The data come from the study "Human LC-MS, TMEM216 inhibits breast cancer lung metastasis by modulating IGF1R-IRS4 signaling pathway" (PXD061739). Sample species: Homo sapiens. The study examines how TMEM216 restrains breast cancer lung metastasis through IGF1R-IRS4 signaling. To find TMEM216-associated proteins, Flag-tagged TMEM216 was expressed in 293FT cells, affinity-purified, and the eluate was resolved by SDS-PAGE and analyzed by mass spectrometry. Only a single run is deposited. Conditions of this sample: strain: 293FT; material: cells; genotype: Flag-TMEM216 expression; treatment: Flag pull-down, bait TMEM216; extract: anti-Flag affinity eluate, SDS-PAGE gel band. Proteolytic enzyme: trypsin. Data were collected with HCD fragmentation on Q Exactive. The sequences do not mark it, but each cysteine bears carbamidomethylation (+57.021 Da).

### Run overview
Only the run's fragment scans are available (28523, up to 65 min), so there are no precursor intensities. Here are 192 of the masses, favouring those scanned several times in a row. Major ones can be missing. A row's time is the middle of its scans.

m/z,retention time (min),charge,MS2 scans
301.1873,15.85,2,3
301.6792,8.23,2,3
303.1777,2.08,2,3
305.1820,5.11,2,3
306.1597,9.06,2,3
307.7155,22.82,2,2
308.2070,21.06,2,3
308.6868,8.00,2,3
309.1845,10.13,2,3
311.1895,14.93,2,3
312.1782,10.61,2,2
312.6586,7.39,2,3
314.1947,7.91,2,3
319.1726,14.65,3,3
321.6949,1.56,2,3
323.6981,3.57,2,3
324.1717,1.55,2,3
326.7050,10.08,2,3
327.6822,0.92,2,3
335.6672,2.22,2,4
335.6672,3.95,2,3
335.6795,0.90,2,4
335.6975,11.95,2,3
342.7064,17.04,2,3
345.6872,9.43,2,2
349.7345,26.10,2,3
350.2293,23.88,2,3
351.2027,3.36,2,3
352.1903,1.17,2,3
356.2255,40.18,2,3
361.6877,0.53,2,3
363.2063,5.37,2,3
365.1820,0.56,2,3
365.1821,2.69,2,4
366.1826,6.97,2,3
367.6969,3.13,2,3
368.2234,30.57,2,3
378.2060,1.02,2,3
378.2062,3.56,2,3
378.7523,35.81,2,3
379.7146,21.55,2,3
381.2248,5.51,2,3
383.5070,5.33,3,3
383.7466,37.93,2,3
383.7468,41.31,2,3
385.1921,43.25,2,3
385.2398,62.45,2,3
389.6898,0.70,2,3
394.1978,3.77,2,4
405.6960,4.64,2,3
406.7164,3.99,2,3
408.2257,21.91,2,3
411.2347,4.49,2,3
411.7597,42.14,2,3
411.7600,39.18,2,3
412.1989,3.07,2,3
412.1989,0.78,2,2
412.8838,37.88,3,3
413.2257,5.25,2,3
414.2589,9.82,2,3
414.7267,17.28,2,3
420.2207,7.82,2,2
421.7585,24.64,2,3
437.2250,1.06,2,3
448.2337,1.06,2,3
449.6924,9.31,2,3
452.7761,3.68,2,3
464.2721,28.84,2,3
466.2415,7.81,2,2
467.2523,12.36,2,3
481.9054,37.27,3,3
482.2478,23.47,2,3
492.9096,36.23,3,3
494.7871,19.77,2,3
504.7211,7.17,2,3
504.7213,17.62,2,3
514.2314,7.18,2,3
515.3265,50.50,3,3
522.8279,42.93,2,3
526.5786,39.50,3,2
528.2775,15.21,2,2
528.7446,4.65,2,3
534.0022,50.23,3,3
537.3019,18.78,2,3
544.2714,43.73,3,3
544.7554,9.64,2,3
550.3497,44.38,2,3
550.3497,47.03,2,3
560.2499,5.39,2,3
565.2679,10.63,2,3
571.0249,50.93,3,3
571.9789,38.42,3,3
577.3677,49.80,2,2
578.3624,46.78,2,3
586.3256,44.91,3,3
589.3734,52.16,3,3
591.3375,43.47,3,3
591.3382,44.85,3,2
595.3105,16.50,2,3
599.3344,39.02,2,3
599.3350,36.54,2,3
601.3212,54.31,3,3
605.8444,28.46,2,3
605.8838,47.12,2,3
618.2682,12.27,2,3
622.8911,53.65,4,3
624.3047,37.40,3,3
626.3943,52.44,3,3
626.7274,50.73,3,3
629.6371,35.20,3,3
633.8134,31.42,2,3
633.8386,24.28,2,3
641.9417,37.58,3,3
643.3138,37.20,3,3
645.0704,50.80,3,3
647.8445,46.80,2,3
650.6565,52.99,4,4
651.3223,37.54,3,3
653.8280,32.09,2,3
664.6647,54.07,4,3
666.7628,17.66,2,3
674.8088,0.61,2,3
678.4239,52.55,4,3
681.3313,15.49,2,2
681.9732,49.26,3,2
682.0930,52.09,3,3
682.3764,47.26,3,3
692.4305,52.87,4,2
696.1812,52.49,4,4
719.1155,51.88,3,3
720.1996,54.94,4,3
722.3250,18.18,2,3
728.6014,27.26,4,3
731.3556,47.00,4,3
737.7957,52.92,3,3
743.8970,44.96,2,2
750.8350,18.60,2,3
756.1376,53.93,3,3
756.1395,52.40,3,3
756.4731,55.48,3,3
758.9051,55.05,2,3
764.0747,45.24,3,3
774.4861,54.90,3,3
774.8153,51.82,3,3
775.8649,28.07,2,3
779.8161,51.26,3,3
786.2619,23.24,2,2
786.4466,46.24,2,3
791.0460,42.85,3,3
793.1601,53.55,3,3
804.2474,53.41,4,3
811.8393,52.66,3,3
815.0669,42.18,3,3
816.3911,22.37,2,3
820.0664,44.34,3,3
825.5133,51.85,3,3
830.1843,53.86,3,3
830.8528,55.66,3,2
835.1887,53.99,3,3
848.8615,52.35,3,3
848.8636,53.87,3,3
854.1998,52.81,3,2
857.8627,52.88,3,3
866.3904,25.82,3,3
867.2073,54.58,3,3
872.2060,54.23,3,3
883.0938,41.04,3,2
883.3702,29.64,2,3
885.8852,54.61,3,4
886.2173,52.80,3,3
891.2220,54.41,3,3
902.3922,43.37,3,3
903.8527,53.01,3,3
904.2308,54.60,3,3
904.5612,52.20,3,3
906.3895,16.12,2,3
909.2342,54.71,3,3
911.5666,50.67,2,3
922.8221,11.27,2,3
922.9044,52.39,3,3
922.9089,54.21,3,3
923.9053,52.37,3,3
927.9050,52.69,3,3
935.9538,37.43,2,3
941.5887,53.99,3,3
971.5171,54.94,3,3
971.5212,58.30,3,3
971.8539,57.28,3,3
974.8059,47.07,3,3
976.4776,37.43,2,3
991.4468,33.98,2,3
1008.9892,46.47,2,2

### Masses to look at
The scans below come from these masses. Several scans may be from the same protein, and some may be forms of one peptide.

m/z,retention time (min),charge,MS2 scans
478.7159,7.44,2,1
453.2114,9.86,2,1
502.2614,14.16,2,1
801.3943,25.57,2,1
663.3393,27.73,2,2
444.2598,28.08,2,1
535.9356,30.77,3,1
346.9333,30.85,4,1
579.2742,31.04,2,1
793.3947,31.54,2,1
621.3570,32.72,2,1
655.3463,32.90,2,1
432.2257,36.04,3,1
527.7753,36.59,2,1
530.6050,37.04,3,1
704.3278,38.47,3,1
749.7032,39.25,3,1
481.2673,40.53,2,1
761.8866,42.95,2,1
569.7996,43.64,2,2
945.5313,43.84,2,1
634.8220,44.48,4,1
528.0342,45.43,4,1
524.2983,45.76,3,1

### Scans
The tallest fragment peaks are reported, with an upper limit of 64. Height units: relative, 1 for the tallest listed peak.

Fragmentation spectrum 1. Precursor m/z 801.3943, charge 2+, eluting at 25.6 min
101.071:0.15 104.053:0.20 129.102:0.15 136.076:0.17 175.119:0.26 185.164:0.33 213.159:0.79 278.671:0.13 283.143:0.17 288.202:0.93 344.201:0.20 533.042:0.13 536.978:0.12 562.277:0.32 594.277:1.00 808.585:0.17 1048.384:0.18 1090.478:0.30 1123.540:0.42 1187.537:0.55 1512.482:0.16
Interpretation: VLMAPPSM[Oxidation]VNNEQR
Assignment confidence: fairly high, 90%
From: Exportin-4 (XPO4, Q9C0E2)
Peaks accounted for: 101.071 is imm(Q), 104.053 is imm(M), 175.119 is y1+, 185.164 is a2+, 213.159 is b2+, 344.201 is b3+, 562.277 is y10-CH4SO++, 594.277 is y10++, 1090.478 is y9+, 1123.540 is y10-CH4SO+, 1187.537 is y10+

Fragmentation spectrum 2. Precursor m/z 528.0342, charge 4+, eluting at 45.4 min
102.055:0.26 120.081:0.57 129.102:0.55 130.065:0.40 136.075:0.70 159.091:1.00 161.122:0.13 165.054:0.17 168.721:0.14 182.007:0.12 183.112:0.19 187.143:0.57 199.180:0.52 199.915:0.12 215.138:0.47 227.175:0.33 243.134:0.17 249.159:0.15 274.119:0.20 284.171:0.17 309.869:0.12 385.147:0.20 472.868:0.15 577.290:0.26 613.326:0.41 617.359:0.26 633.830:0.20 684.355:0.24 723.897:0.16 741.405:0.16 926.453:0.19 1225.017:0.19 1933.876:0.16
Interpretation: LLESWLTLVQDDKHFHK
Assignment confidence: fairly high, 90%
From: Exportin-4 (XPO4, Q9C0E2)
Peaks accounted for: 102.055 is imm(E), 120.081 is imm(F), 129.102 is y1-H2O+, 159.091 is imm(W), 199.180 is a2+, 227.175 is b2+, 284.171 is y2+, 577.290 is y9++, 633.830 is y10++, 684.355 is y11++, 926.453 is y7+

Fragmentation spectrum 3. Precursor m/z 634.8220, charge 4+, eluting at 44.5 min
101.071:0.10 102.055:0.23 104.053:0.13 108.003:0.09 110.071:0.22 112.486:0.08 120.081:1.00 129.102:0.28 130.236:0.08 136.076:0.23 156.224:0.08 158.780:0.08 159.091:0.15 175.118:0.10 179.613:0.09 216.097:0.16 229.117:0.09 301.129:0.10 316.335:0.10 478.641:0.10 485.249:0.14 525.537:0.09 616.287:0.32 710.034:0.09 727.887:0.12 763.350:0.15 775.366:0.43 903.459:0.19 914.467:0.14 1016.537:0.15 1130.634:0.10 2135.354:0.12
Interpretation: HYIAMFESSQNVLLKPTESWR
Assignment confidence: fairly high, 90%
From: Exportin-4 (XPO4, Q9C0E2)
Peaks accounted for: 101.071 is imm(Q), 102.055 is imm(E), 104.053 is imm(M), 110.071 is imm(H), 120.081 is imm(F), 136.076 is imm(Y), 159.091 is imm(W), 175.118 is y1+, 216.097 is SQ internal, 301.129 is b2+, 485.249 is b4+, 616.287 is b5+, 763.350 is b6+, 775.366 is y6+, 903.459 is y7+, 1016.537 is y8+

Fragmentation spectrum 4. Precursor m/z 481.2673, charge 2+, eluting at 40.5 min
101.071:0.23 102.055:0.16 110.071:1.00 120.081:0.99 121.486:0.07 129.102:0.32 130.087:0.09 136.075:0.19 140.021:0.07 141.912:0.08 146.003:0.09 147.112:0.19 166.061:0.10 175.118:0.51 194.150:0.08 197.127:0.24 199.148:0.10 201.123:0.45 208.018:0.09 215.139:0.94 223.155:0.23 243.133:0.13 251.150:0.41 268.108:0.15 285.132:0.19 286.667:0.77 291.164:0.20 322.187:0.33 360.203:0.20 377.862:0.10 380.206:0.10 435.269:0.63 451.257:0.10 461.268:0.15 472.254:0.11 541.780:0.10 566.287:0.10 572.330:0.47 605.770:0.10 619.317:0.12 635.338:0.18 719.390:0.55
Interpretation: ELFHLFR
Assignment confidence: high, 98%
From: Protein MMS22-like (MMS22L, Q6ZRQ5)
Peaks accounted for: 102.055 is a1+, 110.071 is imm(H), 120.081 is imm(F), 175.118 is y1+, 215.139 is a2+, 223.155 is HL-CO internal, 243.133 is b2+, 251.150 is HL internal, 285.132 is FH internal, 286.667 is y4++, 322.187 is y2+, 360.203 is y5++, 435.269 is y3+, 472.254 is precursor-H2O++, 572.330 is y4+, 719.390 is y5+

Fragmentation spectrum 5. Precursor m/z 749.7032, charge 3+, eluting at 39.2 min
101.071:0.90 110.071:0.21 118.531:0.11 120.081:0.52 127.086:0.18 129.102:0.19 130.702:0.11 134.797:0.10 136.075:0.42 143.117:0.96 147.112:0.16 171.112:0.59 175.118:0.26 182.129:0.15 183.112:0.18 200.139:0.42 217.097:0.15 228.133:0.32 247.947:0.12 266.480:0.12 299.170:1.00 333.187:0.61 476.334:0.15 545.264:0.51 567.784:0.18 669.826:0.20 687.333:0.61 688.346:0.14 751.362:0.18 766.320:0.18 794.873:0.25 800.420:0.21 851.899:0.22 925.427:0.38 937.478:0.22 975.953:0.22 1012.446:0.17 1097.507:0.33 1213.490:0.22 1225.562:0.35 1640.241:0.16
Interpretation: AVQVFNSYIQCHLAAPDGTR
Assignment confidence: high, 99%
From: Exportin-4 (XPO4, Q9C0E2)
Peaks accounted for: 101.071 is imm(Q), 110.071 is imm(H), 120.081 is imm(F), 136.075 is imm(Y), 143.117 is a2+, 171.112 is b2+, 175.118 is y1+, 200.139 is VQ-CO internal, 228.133 is VQ internal, 299.170 is b3+, 333.187 is y3+, 545.264 is y5+, 669.826 is y12++, 687.333 is y7+, 751.362 is y13++, 794.873 is y14++, 800.420 is y8+, 851.899 is y15++, 925.427 is y16++, 937.478 is y9+, 1097.507 is y10+, 1225.562 is y11+

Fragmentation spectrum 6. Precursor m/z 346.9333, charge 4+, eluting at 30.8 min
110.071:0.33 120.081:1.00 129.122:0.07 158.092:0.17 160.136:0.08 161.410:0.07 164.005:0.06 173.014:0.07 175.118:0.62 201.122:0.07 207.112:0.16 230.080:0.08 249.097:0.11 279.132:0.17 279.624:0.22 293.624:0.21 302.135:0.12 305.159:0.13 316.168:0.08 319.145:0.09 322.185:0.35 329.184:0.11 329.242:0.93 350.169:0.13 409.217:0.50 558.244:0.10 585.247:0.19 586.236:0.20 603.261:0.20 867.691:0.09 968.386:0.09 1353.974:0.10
Interpretation: QHAEHIFLSFR
Assignment confidence: fairly high, 90%
From: Exportin-4 (XPO4, Q9C0E2)
Peaks accounted for: 110.071 is imm(H), 120.081 is imm(F), 158.092 is y1-NH3+, 175.118 is y1+, 201.122 is LS internal, 249.097 is b2-NH3+, 293.624 is b5-NH3++, 302.135 is b5++, 305.159 is y2-NH3+, 319.145 is b3-H2O+, 322.185 is y2+, 350.169 is b6-NH3++, 409.217 is y3+, 585.247 is b5-H2O+, 586.236 is b5-NH3+, 603.261 is b5+

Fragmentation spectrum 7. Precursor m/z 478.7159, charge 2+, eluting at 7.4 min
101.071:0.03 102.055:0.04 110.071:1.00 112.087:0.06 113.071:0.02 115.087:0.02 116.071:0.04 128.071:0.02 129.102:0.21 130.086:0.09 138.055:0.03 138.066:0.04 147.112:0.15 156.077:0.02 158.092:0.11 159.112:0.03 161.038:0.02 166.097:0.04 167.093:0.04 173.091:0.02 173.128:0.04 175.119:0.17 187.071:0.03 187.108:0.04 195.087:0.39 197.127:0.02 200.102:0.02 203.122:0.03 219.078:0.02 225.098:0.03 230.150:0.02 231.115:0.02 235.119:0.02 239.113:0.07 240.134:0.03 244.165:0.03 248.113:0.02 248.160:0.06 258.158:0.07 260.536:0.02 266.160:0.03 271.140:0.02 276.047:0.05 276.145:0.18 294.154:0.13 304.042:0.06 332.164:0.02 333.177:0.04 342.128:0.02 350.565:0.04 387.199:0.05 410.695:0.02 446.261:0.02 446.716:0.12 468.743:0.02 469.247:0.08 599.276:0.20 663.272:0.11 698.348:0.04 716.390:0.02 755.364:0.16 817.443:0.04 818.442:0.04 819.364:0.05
Interpretation: HGVPDEM[Oxidation]R
Assignment confidence: high, 98%
From: Protein MMS22-like (MMS22L, Q6ZRQ5)
Peaks accounted for: 102.055 is imm(E), 110.071 is imm(H), 112.087 is imm(R-NH3), 158.092 is y1-NH3+, 167.093 is a2+, 175.119 is y1+, 195.087 is b2+, 197.127 is VP internal, 258.158 is y2-CH4SO+, 266.160 is a3+, 276.145 is b3-H2O+, 294.154 is b3+, 342.128 is PDE internal, 387.199 is y3-CH4SO+, 446.716 is precursor-CH4SO++, 599.276 is y5-CH4SO+, 663.272 is y5+, 698.348 is y6-CH4SO+, 755.364 is y7-CH4SO+, 819.364 is y7+

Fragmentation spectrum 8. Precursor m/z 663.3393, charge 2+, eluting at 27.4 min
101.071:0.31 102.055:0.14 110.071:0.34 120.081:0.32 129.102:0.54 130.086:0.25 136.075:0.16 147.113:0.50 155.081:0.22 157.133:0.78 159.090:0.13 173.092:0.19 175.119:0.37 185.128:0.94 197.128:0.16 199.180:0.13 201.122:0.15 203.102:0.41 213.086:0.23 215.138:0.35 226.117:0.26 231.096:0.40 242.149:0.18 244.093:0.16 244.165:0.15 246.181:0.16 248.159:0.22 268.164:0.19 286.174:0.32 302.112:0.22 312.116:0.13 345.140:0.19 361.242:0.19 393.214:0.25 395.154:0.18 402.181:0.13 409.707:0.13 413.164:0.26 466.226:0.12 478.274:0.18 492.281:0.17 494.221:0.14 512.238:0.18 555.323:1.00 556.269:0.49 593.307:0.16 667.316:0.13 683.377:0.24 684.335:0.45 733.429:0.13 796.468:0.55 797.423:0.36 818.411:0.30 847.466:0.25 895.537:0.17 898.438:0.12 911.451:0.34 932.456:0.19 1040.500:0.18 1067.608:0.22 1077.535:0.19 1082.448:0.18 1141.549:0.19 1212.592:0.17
Interpretation: LATENLQYM[Oxidation]VK
Assignment confidence: high, 99%
From: Protein MMS22-like (MMS22L, Q6ZRQ5)
Peaks accounted for: 101.071 is imm(Q), 102.055 is imm(E), 129.102 is y1-H2O+, 130.086 is y1-NH3+, 136.075 is imm(Y), 147.113 is y1+, 157.133 is a2+, 185.128 is b2+, 246.181 is y2+, 268.164 is b3-H2O+, 286.174 is b3+, 345.140 is TEN internal, 393.214 is y3+, 492.281 is y4-CH4SO+, 512.238 is b5-NH3+, 556.269 is y4+, 667.316 is y5-NH3+, 684.335 is y5+, 797.423 is y6+, 847.466 is y7-CH4SO+, 911.451 is y7+, 1040.500 is y8+, 1141.549 is y9+, 1212.592 is y10+

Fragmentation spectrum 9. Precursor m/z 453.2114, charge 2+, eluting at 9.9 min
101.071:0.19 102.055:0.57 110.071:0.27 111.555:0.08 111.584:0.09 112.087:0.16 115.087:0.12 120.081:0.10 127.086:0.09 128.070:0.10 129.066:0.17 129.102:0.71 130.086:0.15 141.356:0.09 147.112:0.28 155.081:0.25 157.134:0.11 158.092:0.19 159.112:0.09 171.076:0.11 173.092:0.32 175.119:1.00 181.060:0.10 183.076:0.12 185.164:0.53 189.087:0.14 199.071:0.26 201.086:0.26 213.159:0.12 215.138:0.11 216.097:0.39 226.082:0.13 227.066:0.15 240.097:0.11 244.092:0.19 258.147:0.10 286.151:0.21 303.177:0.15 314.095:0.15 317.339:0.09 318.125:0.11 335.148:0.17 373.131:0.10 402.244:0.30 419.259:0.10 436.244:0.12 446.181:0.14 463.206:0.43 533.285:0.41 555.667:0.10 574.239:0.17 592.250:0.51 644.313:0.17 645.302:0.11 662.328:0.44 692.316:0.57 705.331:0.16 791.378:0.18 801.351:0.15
Interpretation: NEEMVQR
Assignment confidence: high, 99%
From: Protein MMS22-like (MMS22L, Q6ZRQ5)
Peaks accounted for: 101.071 is imm(Q), 102.055 is imm(E), 112.087 is imm(R-NH3), 158.092 is y1-NH3+, 175.119 is y1+, 216.097 is a2+, 226.082 is b2-H2O+, 227.066 is b2-NH3+, 244.092 is b2+, 286.151 is y2-NH3+, 303.177 is y2+, 373.131 is b3+, 402.244 is y3+, 533.285 is y4+, 644.313 is y5-H2O+, 645.302 is y5-NH3+, 662.328 is y5+

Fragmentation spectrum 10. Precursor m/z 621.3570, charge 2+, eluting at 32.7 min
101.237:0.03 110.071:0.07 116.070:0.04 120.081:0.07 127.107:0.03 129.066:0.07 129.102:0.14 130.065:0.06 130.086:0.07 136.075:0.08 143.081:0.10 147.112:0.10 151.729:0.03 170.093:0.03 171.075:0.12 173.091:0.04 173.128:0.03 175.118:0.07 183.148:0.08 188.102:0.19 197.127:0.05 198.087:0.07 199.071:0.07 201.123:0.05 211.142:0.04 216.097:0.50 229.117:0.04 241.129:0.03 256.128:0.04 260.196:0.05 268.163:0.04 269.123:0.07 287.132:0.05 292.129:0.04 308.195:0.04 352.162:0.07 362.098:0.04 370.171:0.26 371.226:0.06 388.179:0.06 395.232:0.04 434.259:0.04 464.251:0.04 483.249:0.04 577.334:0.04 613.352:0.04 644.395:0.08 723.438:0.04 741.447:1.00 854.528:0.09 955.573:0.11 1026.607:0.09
Interpretation: NTATIPPISSLK
Assignment confidence: high, 99%
From: Protein MMS22-like (MMS22L, Q6ZRQ5)
Peaks accounted for: 129.102 is y1-H2O+, 130.086 is y1-NH3+, 147.112 is y1+, 173.091 is TA internal, 173.128 is IS-CO internal, 183.148 is IP-CO internal, 188.102 is a2+, 198.087 is b2-H2O+, 199.071 is b2-NH3+, 201.123 is IS internal, 211.142 is IP internal, 216.097 is b2+, 260.196 is y2+, 269.123 is b3-H2O+, 287.132 is b3+, 308.195 is IPP internal, 370.171 is b4-H2O+, 371.226 is y7++, 388.179 is b4+, 434.259 is y4+, 483.249 is b5-H2O+, 644.395 is y6+, 723.438 is y7-H2O+, 741.447 is y7+, 854.528 is y8+, 955.573 is y9+, 1026.607 is y10+

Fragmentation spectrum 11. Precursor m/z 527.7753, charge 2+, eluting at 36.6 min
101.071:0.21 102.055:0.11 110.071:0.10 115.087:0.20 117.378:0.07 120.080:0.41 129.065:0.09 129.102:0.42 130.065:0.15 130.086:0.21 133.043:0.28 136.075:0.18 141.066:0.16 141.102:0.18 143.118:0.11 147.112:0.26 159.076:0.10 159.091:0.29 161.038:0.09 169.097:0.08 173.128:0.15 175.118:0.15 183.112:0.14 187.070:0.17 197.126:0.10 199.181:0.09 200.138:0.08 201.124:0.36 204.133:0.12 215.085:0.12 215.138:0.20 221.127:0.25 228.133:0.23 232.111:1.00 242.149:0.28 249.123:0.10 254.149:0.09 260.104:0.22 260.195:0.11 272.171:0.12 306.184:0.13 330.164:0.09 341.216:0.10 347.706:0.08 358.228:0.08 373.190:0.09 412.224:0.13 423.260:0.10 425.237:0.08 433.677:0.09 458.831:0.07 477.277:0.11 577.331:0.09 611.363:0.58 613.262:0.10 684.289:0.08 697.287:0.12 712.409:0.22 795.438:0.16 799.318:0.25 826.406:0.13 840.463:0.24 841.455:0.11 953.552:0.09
Interpretation: CVLQMYIK
Assignment confidence: medium, 75%
From: Protein MMS22-like (MMS22L, Q6ZRQ5), if the peptide is right
Peaks accounted for: 101.071 is imm(Q), 129.102 is y1-H2O+, 130.086 is y1-NH3+, 133.043 is a1+, 136.075 is imm(Y), 147.112 is y1+, 232.111 is a2+, 260.104 is b2+, 260.195 is y2+, 341.216 is VLQ internal, 373.190 is b3+, 423.260 is y3+, 795.438 is y6+
Probably mixed in: ADLESLLQTPGGKPR, charge 3, m/z 527.96; its peaks: 175.118 is y1+, 187.070 is b2+, 272.171 is y2+, 611.363 is y6+, 712.409 is y7+, 840.463 is y8+, 953.552 is y9+

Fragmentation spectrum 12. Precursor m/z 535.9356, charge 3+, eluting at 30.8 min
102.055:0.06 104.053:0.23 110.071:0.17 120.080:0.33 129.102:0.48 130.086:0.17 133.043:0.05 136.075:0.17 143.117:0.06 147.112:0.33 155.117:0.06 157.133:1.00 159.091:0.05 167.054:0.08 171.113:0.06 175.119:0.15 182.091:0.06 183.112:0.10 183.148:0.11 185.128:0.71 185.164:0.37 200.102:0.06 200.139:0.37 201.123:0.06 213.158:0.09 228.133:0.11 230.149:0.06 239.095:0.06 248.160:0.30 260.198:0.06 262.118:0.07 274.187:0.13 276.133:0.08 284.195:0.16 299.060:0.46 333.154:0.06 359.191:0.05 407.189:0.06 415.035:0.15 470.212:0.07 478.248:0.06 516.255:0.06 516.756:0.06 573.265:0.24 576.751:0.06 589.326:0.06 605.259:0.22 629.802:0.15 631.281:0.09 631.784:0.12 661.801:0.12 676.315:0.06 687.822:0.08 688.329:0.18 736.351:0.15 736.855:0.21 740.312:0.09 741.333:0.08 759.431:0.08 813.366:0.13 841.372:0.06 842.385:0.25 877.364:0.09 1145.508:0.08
Interpretation: ALVLGGFAHM[Oxidation]DTETK
Assignment confidence: high, 99%
From: Exportin-4 (XPO4, Q9C0E2)
Peaks accounted for: 102.055 is imm(E), 104.053 is imm(M), 110.071 is imm(H), 120.080 is imm(F), 129.102 is y1-H2O+, 130.086 is y1-NH3+, 143.117 is LG-CO internal, 147.112 is y1+, 157.133 is a2+, 171.113 is LG internal, 185.128 is b2+, 185.164 is LV-CO internal, 213.158 is LV internal, 228.133 is LGG internal, 230.149 is y2-H2O+, 248.160 is y2+, 262.118 is GGF internal, 276.133 is GFA internal, 284.195 is b3+, 333.154 is GGFA internal, 359.191 is y3-H2O+, 478.248 is y4+, 573.265 is y11-CH4SO++, 576.751 is y10++, 605.259 is y11++, 629.802 is y12-CH4SO++, 661.801 is y12++, 676.315 is y6-CH4SO+, 740.312 is y6+, 813.366 is y7-CH4SO+, 877.364 is y7+

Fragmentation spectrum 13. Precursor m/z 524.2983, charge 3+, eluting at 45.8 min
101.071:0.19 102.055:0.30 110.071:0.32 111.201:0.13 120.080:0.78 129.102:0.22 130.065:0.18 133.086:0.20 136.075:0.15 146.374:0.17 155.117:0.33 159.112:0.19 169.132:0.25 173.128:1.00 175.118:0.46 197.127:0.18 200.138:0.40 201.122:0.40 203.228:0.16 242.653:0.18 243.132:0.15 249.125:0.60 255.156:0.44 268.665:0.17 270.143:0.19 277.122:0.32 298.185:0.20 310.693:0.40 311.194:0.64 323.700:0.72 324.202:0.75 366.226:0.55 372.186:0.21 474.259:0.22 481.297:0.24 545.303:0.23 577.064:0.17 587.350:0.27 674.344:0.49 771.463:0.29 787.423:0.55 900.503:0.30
Interpretation: SISVQGVILEEQLR
Assignment confidence: fairly high, 90%
From: Protein MMS22-like (MMS22L, Q6ZRQ5)
Peaks accounted for: 101.071 is imm(Q), 102.055 is imm(E), 173.128 is a2+, 175.118 is y1+, 201.122 is b2+, 270.143 is b3-H2O+, 372.186 is SVQG internal, 545.303 is y4+, 674.344 is y5+, 787.423 is y6+, 900.503 is y7+

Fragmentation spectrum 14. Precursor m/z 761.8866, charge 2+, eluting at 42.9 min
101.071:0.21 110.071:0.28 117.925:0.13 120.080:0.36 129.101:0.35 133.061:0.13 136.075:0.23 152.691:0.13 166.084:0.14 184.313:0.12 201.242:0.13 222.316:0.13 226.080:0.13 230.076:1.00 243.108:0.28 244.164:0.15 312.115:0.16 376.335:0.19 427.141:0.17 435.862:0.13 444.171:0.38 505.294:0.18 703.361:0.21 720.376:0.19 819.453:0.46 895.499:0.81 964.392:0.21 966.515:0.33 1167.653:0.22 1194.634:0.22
Interpretation: DNVDLFVQSSLSAK
Assignment confidence: fairly high, 90%
From: Protein MMS22-like (MMS22L, Q6ZRQ5)
Peaks accounted for: 101.071 is imm(Q), 120.080 is imm(F), 129.101 is y1-H2O+, 230.076 is b2+, 312.115 is b3-NH3+, 427.141 is b4-NH3+, 444.171 is b4+, 505.294 is y5+, 703.361 is y7-NH3+, 720.376 is y7+, 819.453 is y8+, 966.515 is y9+, 1194.634 is y11+

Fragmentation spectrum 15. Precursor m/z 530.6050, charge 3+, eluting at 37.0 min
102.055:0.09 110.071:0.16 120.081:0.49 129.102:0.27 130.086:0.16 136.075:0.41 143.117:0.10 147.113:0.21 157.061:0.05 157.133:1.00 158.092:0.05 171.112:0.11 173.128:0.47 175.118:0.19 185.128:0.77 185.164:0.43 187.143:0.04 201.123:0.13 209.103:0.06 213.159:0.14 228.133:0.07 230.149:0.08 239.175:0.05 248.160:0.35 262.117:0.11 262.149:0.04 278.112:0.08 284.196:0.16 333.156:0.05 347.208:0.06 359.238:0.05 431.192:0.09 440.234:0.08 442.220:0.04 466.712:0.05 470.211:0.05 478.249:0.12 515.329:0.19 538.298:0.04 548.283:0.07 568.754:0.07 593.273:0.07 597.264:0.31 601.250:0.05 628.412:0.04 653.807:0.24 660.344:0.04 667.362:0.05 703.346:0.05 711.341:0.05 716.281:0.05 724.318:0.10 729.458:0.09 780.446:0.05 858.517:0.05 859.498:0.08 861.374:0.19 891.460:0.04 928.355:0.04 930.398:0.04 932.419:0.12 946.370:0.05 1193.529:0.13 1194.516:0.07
Relative to scan 12, this peptide measures about 15.99 Da lighter. Shared peaks include that scan's b2+, b3+, y1+, y2+ and y4+. Moved by the same mass, divided by the ion's charge: that scan's y6+ to 724.318, y7+ to 861.374, y10++ to 568.754, y11++ to 597.264, y12++ to 653.807.
Interpretation: ALVLGGFAHMDTETK
Assignment confidence: high, 99%
From: Exportin-4 (XPO4, Q9C0E2)
Peaks accounted for: 102.055 is imm(E), 110.071 is imm(H), 120.081 is imm(F), 129.102 is y1-H2O+, 130.086 is y1-NH3+, 143.117 is LG-CO internal, 147.113 is y1+, 157.133 is a2+, 171.112 is LG internal, 185.128 is b2+, 185.164 is LV-CO internal, 209.103 is AH internal, 213.159 is LV internal, 228.133 is LGG internal, 230.149 is y2-H2O+, 248.160 is y2+, 262.117 is GGF internal, 284.196 is b3+, 333.156 is GGFA internal, 431.192 is y7++, 466.712 is y8++, 478.249 is y4+, 568.754 is y10++, 593.273 is y5+, 597.264 is y11++, 653.807 is y12++, 703.346 is y13++, 724.318 is y6+, 861.374 is y7+, 932.419 is y8+, 1193.529 is y11+

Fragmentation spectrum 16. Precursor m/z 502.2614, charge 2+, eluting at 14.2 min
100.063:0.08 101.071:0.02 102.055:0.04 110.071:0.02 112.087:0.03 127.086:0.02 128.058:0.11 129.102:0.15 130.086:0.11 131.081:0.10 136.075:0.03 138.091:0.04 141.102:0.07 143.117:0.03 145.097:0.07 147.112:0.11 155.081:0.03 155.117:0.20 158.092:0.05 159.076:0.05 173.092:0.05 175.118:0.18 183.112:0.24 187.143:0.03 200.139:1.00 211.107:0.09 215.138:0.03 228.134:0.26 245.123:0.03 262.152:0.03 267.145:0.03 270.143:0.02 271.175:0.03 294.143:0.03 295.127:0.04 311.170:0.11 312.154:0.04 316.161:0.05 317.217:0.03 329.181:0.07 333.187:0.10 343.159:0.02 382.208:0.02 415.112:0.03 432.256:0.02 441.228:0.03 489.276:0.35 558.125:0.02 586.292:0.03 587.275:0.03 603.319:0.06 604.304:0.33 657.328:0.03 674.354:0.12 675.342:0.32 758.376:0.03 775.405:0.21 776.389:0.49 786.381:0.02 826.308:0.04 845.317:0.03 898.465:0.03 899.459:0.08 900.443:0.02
Interpretation: NLTAN[Deamidated]GVASR
Assignment confidence: high, 99%
From: Exportin-4 (XPO4, Q9C0E2)
Peaks accounted for: 112.087 is imm(R-NH3), 131.081 is AS-CO internal, 145.097 is TA-CO internal, 155.081 is TA-H2O internal, 158.092 is y1-NH3+, 159.076 is AS internal, 173.092 is TA internal, 175.118 is y1+, 187.143 is LT-CO internal, 200.139 is a2+, 211.107 is b2-NH3+, 215.138 is LT internal, 228.134 is b2+, 245.123 is y2-NH3+, 262.152 is y2+, 294.143 is y6-NH3++, 311.170 is b3-H2O+, 312.154 is b3-NH3+, 316.161 is y3-NH3+, 329.181 is b3+, 333.187 is y3+, 343.159 is AN[Deamidated]GV internal, 382.208 is b4-H2O+, 432.256 is y4+, 489.276 is y5+, 586.292 is y6-H2O+, 587.275 is y6-NH3+, 604.304 is y6+, 657.328 is y7-H2O+, 675.342 is y7+, 758.376 is y8-H2O+, 776.389 is y8+

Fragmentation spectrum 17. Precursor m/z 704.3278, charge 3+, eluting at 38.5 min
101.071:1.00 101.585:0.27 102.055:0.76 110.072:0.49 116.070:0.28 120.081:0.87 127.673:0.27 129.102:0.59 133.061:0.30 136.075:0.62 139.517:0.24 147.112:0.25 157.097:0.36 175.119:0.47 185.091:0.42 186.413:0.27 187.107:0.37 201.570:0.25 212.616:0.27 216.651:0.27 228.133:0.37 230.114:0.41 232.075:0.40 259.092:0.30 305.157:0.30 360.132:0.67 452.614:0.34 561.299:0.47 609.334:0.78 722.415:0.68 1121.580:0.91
Interpretation: ACQVGSEEEPSSQLTSVFR
Assignment confidence: fairly high, 90%
From: Protein MMS22-like (MMS22L, Q6ZRQ5)
Peaks accounted for: 101.071 is imm(Q), 102.055 is imm(E), 120.081 is imm(F), 175.119 is y1+, 232.075 is b2+, 305.157 is y2-NH3+, 360.132 is b3+, 561.299 is y10++, 609.334 is y5+, 722.415 is y6+, 1121.580 is y10+

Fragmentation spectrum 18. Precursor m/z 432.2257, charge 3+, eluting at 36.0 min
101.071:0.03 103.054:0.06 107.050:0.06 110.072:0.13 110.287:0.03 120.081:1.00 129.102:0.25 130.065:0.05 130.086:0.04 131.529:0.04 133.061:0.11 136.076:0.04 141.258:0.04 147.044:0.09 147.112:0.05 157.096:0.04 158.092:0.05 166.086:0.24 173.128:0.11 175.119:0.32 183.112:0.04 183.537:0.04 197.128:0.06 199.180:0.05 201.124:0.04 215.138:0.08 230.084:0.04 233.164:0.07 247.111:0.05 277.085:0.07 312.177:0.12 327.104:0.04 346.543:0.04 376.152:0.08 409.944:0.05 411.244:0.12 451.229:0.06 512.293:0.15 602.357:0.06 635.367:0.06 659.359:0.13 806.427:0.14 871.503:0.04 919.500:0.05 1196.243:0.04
Interpretation: VM[Oxidation]ELFFTVHR
Assignment confidence: high, 99%
From: Exportin-4 (XPO4, Q9C0E2)
Peaks accounted for: 110.072 is imm(H), 120.081 is imm(F), 158.092 is y1-NH3+, 173.128 is TV-CO internal, 175.119 is y1+, 183.112 is b2-CH4SO+, 201.124 is TV internal, 247.111 is b2+, 277.085 is M[Oxidation]E internal, 312.177 is y2+, 376.152 is b3+, 411.244 is y3+, 512.293 is y4+, 659.359 is y5+, 806.427 is y6+, 919.500 is y7+

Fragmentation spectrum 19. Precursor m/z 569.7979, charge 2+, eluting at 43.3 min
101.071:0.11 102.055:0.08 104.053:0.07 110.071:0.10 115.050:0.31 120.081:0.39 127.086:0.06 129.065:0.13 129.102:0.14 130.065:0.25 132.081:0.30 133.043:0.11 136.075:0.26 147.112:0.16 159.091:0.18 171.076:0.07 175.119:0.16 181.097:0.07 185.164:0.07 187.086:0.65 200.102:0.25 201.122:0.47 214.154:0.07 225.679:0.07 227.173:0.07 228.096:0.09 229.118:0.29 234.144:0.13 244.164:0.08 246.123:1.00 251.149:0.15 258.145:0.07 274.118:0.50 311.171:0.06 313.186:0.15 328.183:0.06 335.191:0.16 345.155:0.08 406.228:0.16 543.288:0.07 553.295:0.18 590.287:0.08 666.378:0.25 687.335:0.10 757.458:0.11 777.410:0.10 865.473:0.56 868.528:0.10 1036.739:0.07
Interpretation: SWAQIFATSK
Assignment confidence: high, 99%
From: Protein MMS22-like (MMS22L, Q6ZRQ5)
Peaks accounted for: 101.071 is imm(Q), 120.081 is imm(F), 129.102 is y1-H2O+, 147.112 is y1+, 159.091 is imm(W), 200.102 is AQ internal, 234.144 is y2+, 246.123 is a2+, 274.118 is b2+, 313.186 is AQI internal, 335.191 is y3+, 345.155 is b3+, 406.228 is y4+, 553.295 is y5+, 666.378 is y6+, 777.410 is y7-NH3+, 865.473 is y8+

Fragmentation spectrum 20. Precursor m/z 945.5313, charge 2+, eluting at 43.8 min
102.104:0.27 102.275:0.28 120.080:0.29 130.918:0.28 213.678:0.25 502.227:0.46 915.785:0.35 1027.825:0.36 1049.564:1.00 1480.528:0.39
Interpretation: IIDCLLLPHAVLQQEK
Assignment confidence: low, 60%
From: Protein MMS22-like (MMS22L, Q6ZRQ5), if the peptide is right
Peaks accounted for: 502.227 is b4+, 1049.564 is y9+

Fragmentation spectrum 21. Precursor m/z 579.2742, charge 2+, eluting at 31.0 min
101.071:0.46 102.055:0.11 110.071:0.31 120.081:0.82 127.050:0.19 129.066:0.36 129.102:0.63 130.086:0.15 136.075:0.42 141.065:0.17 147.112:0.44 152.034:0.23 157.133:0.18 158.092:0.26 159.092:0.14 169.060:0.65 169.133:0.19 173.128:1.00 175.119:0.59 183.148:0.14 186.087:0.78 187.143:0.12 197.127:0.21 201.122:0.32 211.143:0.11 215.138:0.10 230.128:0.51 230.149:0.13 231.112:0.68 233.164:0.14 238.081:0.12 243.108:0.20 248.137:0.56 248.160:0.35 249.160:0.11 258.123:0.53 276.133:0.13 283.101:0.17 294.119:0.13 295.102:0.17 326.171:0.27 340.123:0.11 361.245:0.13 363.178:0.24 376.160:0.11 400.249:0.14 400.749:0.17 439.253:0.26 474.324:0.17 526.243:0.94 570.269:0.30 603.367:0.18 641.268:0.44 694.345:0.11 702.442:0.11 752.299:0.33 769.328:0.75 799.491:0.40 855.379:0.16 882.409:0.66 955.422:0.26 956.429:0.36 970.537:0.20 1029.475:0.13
Interpretation: QFIQDYGMR
Assignment confidence: high, 99%
From: Protein MMS22-like (MMS22L, Q6ZRQ5)
Peaks accounted for: 101.071 is a1+, 120.081 is imm(F), 136.075 is imm(Y), 158.092 is y1-NH3+, 175.119 is y1+, 248.137 is a2+, 258.123 is b2-H2O+, 276.133 is b2+, 363.178 is y3+, 376.160 is y6-H2O++, 526.243 is y4+, 570.269 is precursor-H2O++, 641.268 is y5+, 752.299 is y6-NH3+, 769.328 is y6+, 882.409 is y7+, 1029.475 is y8+
Probably mixed in: GQGNPVELITK, charge 2, m/z 578.32; its peaks: 147.112 is y1+, 186.087 is b2+, 243.108 is b3+, 248.160 is y2+, 361.245 is y3+, 474.324 is y4+, 603.367 is y5+, 799.491 is y7+

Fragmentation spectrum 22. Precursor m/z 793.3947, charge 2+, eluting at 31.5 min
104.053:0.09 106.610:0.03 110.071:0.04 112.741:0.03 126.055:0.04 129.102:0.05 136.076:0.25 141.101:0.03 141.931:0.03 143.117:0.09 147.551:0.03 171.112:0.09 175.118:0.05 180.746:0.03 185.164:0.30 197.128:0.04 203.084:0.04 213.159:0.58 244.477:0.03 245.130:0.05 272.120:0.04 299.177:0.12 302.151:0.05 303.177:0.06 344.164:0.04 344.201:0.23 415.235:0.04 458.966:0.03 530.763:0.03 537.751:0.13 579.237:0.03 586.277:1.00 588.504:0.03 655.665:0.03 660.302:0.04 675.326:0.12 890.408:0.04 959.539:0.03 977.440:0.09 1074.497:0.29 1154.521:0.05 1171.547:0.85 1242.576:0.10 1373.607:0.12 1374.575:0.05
Against scan 1, this peptide measures about 16.00 Da lighter. Recurring here: that scan's b2+, b3+ and y1+. Shifted by that mass, divided by the ion's charge: scan 1's y9+ to 1074.497, y10+ to 1171.547, y10++ to 586.277.
Interpretation: VLMAPPSMVNNEQR
Assignment confidence: high, 99%
From: Exportin-4 (XPO4, Q9C0E2)
Peaks accounted for: 104.053 is imm(M), 175.118 is y1+, 185.164 is a2+, 203.084 is MA internal, 213.159 is b2+, 245.130 is LM internal, 303.177 is y2+, 344.201 is b3+, 415.235 is b4+, 537.751 is y9++, 586.277 is y10++, 660.302 is y5+, 890.408 is y7+, 977.440 is y8+, 1074.497 is y9+, 1154.521 is y10-NH3+, 1171.547 is y10+, 1242.576 is y11+, 1373.607 is y12+

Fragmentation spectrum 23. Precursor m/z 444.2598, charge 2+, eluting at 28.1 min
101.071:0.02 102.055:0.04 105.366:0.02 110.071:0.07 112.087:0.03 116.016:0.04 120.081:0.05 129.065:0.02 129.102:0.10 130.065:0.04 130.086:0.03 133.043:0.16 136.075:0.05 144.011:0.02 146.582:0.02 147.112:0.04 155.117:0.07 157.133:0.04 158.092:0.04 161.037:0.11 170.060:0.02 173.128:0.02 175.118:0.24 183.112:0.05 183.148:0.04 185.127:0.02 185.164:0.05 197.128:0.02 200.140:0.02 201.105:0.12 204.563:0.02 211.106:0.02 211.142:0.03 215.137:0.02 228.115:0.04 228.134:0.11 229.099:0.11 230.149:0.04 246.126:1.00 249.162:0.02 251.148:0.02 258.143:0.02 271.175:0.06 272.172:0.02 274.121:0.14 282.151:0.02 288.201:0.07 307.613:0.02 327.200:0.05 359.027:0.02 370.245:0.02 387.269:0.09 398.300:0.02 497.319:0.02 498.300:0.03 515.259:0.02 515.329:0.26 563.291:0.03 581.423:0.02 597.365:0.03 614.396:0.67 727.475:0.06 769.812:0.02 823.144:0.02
Interpretation: CIVQVIR
Assignment confidence: high, 99%
From: Protein MMS22-like (MMS22L, Q6ZRQ5)
Peaks accounted for: 101.071 is imm(Q), 112.087 is imm(R-NH3), 133.043 is a1+, 158.092 is y1-NH3+, 175.118 is y1+, 200.140 is VQ-CO internal, 228.134 is VQ internal, 246.126 is a2+, 271.175 is y2-NH3+, 274.121 is b2+, 288.201 is y2+, 327.200 is VQV internal, 370.245 is y3-NH3+, 387.269 is y3+, 497.319 is y4-H2O+, 498.300 is y4-NH3+, 515.329 is y4+, 597.365 is y5-NH3+, 614.396 is y5+, 727.475 is y6+

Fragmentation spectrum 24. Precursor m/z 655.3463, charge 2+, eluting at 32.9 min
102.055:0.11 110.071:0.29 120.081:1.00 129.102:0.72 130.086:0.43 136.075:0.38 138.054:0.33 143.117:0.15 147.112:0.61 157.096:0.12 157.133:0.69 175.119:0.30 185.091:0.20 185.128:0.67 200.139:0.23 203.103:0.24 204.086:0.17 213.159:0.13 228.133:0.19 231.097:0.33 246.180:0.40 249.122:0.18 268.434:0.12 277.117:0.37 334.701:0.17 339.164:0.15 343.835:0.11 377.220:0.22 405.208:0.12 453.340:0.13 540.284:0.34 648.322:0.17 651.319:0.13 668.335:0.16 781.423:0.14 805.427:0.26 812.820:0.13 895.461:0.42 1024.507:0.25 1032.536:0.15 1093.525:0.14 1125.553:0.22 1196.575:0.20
Compared with scan 8, this peptide measures about 15.99 Da lighter. Recurring here: scan 8's b2+, y1+ and y2+. Shifted by that mass: that scan's y3+ to 377.220, y4+ to 540.284, y5+ to 668.335, y6+ to 781.423, y7+ to 895.461.
Interpretation: LATENLQYMVK
Assignment confidence: high, 99%
From: Protein MMS22-like (MMS22L, Q6ZRQ5)
Peaks accounted for: 102.055 is imm(E), 129.102 is y1-H2O+, 130.086 is y1-NH3+, 136.075 is imm(Y), 147.112 is y1+, 157.133 is a2+, 185.128 is b2+, 200.139 is NL-CO internal, 203.103 is TE-CO internal, 228.133 is NL internal, 231.097 is TE internal, 246.180 is y2+, 377.220 is y3+, 405.208 is LQY internal, 540.284 is y4+, 651.319 is y5-NH3+, 668.335 is y5+, 781.423 is y6+, 895.461 is y7+, 1024.507 is y8+, 1125.553 is y9+

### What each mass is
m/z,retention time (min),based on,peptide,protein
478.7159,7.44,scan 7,HGVPDEM[Oxidation]R,MMS22L
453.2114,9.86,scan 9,NEEMVQR,MMS22L
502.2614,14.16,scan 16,NLTAN[Deamidated]GVASR,XPO4
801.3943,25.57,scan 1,VLMAPPSM[Oxidation]VNNEQR,XPO4
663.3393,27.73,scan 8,LATENLQYM[Oxidation]VK,MMS22L
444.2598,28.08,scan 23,CIVQVIR,MMS22L
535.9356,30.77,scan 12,ALVLGGFAHM[Oxidation]DTETK,XPO4
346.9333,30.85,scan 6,QHAEHIFLSFR,XPO4
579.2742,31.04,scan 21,QFIQDYGMR,MMS22L
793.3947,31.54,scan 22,VLMAPPSMVNNEQR,XPO4
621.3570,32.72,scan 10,NTATIPPISSLK,MMS22L
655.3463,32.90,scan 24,LATENLQYMVK,MMS22L
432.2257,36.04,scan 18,VM[Oxidation]ELFFTVHR,XPO4
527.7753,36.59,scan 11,CVLQMYIK (uncertain),"MMS22L, if the peptide is right"
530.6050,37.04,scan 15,ALVLGGFAHMDTETK,XPO4
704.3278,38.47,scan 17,ACQVGSEEEPSSQLTSVFR,MMS22L
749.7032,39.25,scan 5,AVQVFNSYIQCHLAAPDGTR,XPO4
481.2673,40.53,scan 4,ELFHLFR,MMS22L
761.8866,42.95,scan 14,DNVDLFVQSSLSAK,MMS22L
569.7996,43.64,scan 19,SWAQIFATSK,MMS22L
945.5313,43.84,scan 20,IIDCLLLPHAVLQQEK (uncertain),"MMS22L, if the peptide is right"
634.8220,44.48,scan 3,HYIAMFESSQNVLLKPTESWR,XPO4
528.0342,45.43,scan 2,LLESWLTLVQDDKHFHK,XPO4
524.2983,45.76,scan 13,SISVQGVILEEQLR,MMS22L

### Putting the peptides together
- Scans 1, 2, 3, 5, 6, 12, 15, 16, 18 and 22: 8 peptides of Exportin-4 (XPO4, Q9C0E2). These scans cover residues 21-45, 246-266, 274-283, 406-422, 429-458 and 754-768 of its 1151 residues.
- Scans 4, 7, 8, 9, 10, 13, 14, 17, 19, 21, 23 and 24: 11 peptides of Protein MMS22-like (MMS22L, Q6ZRQ5). These scans cover residues 91-97, 367-374, 390-403, 611-617, 693-706, 952-961, 1055-1066, 1068-1074 and 1132-1170 of its 1243 residues. Scans 11 and 20 may belong here too.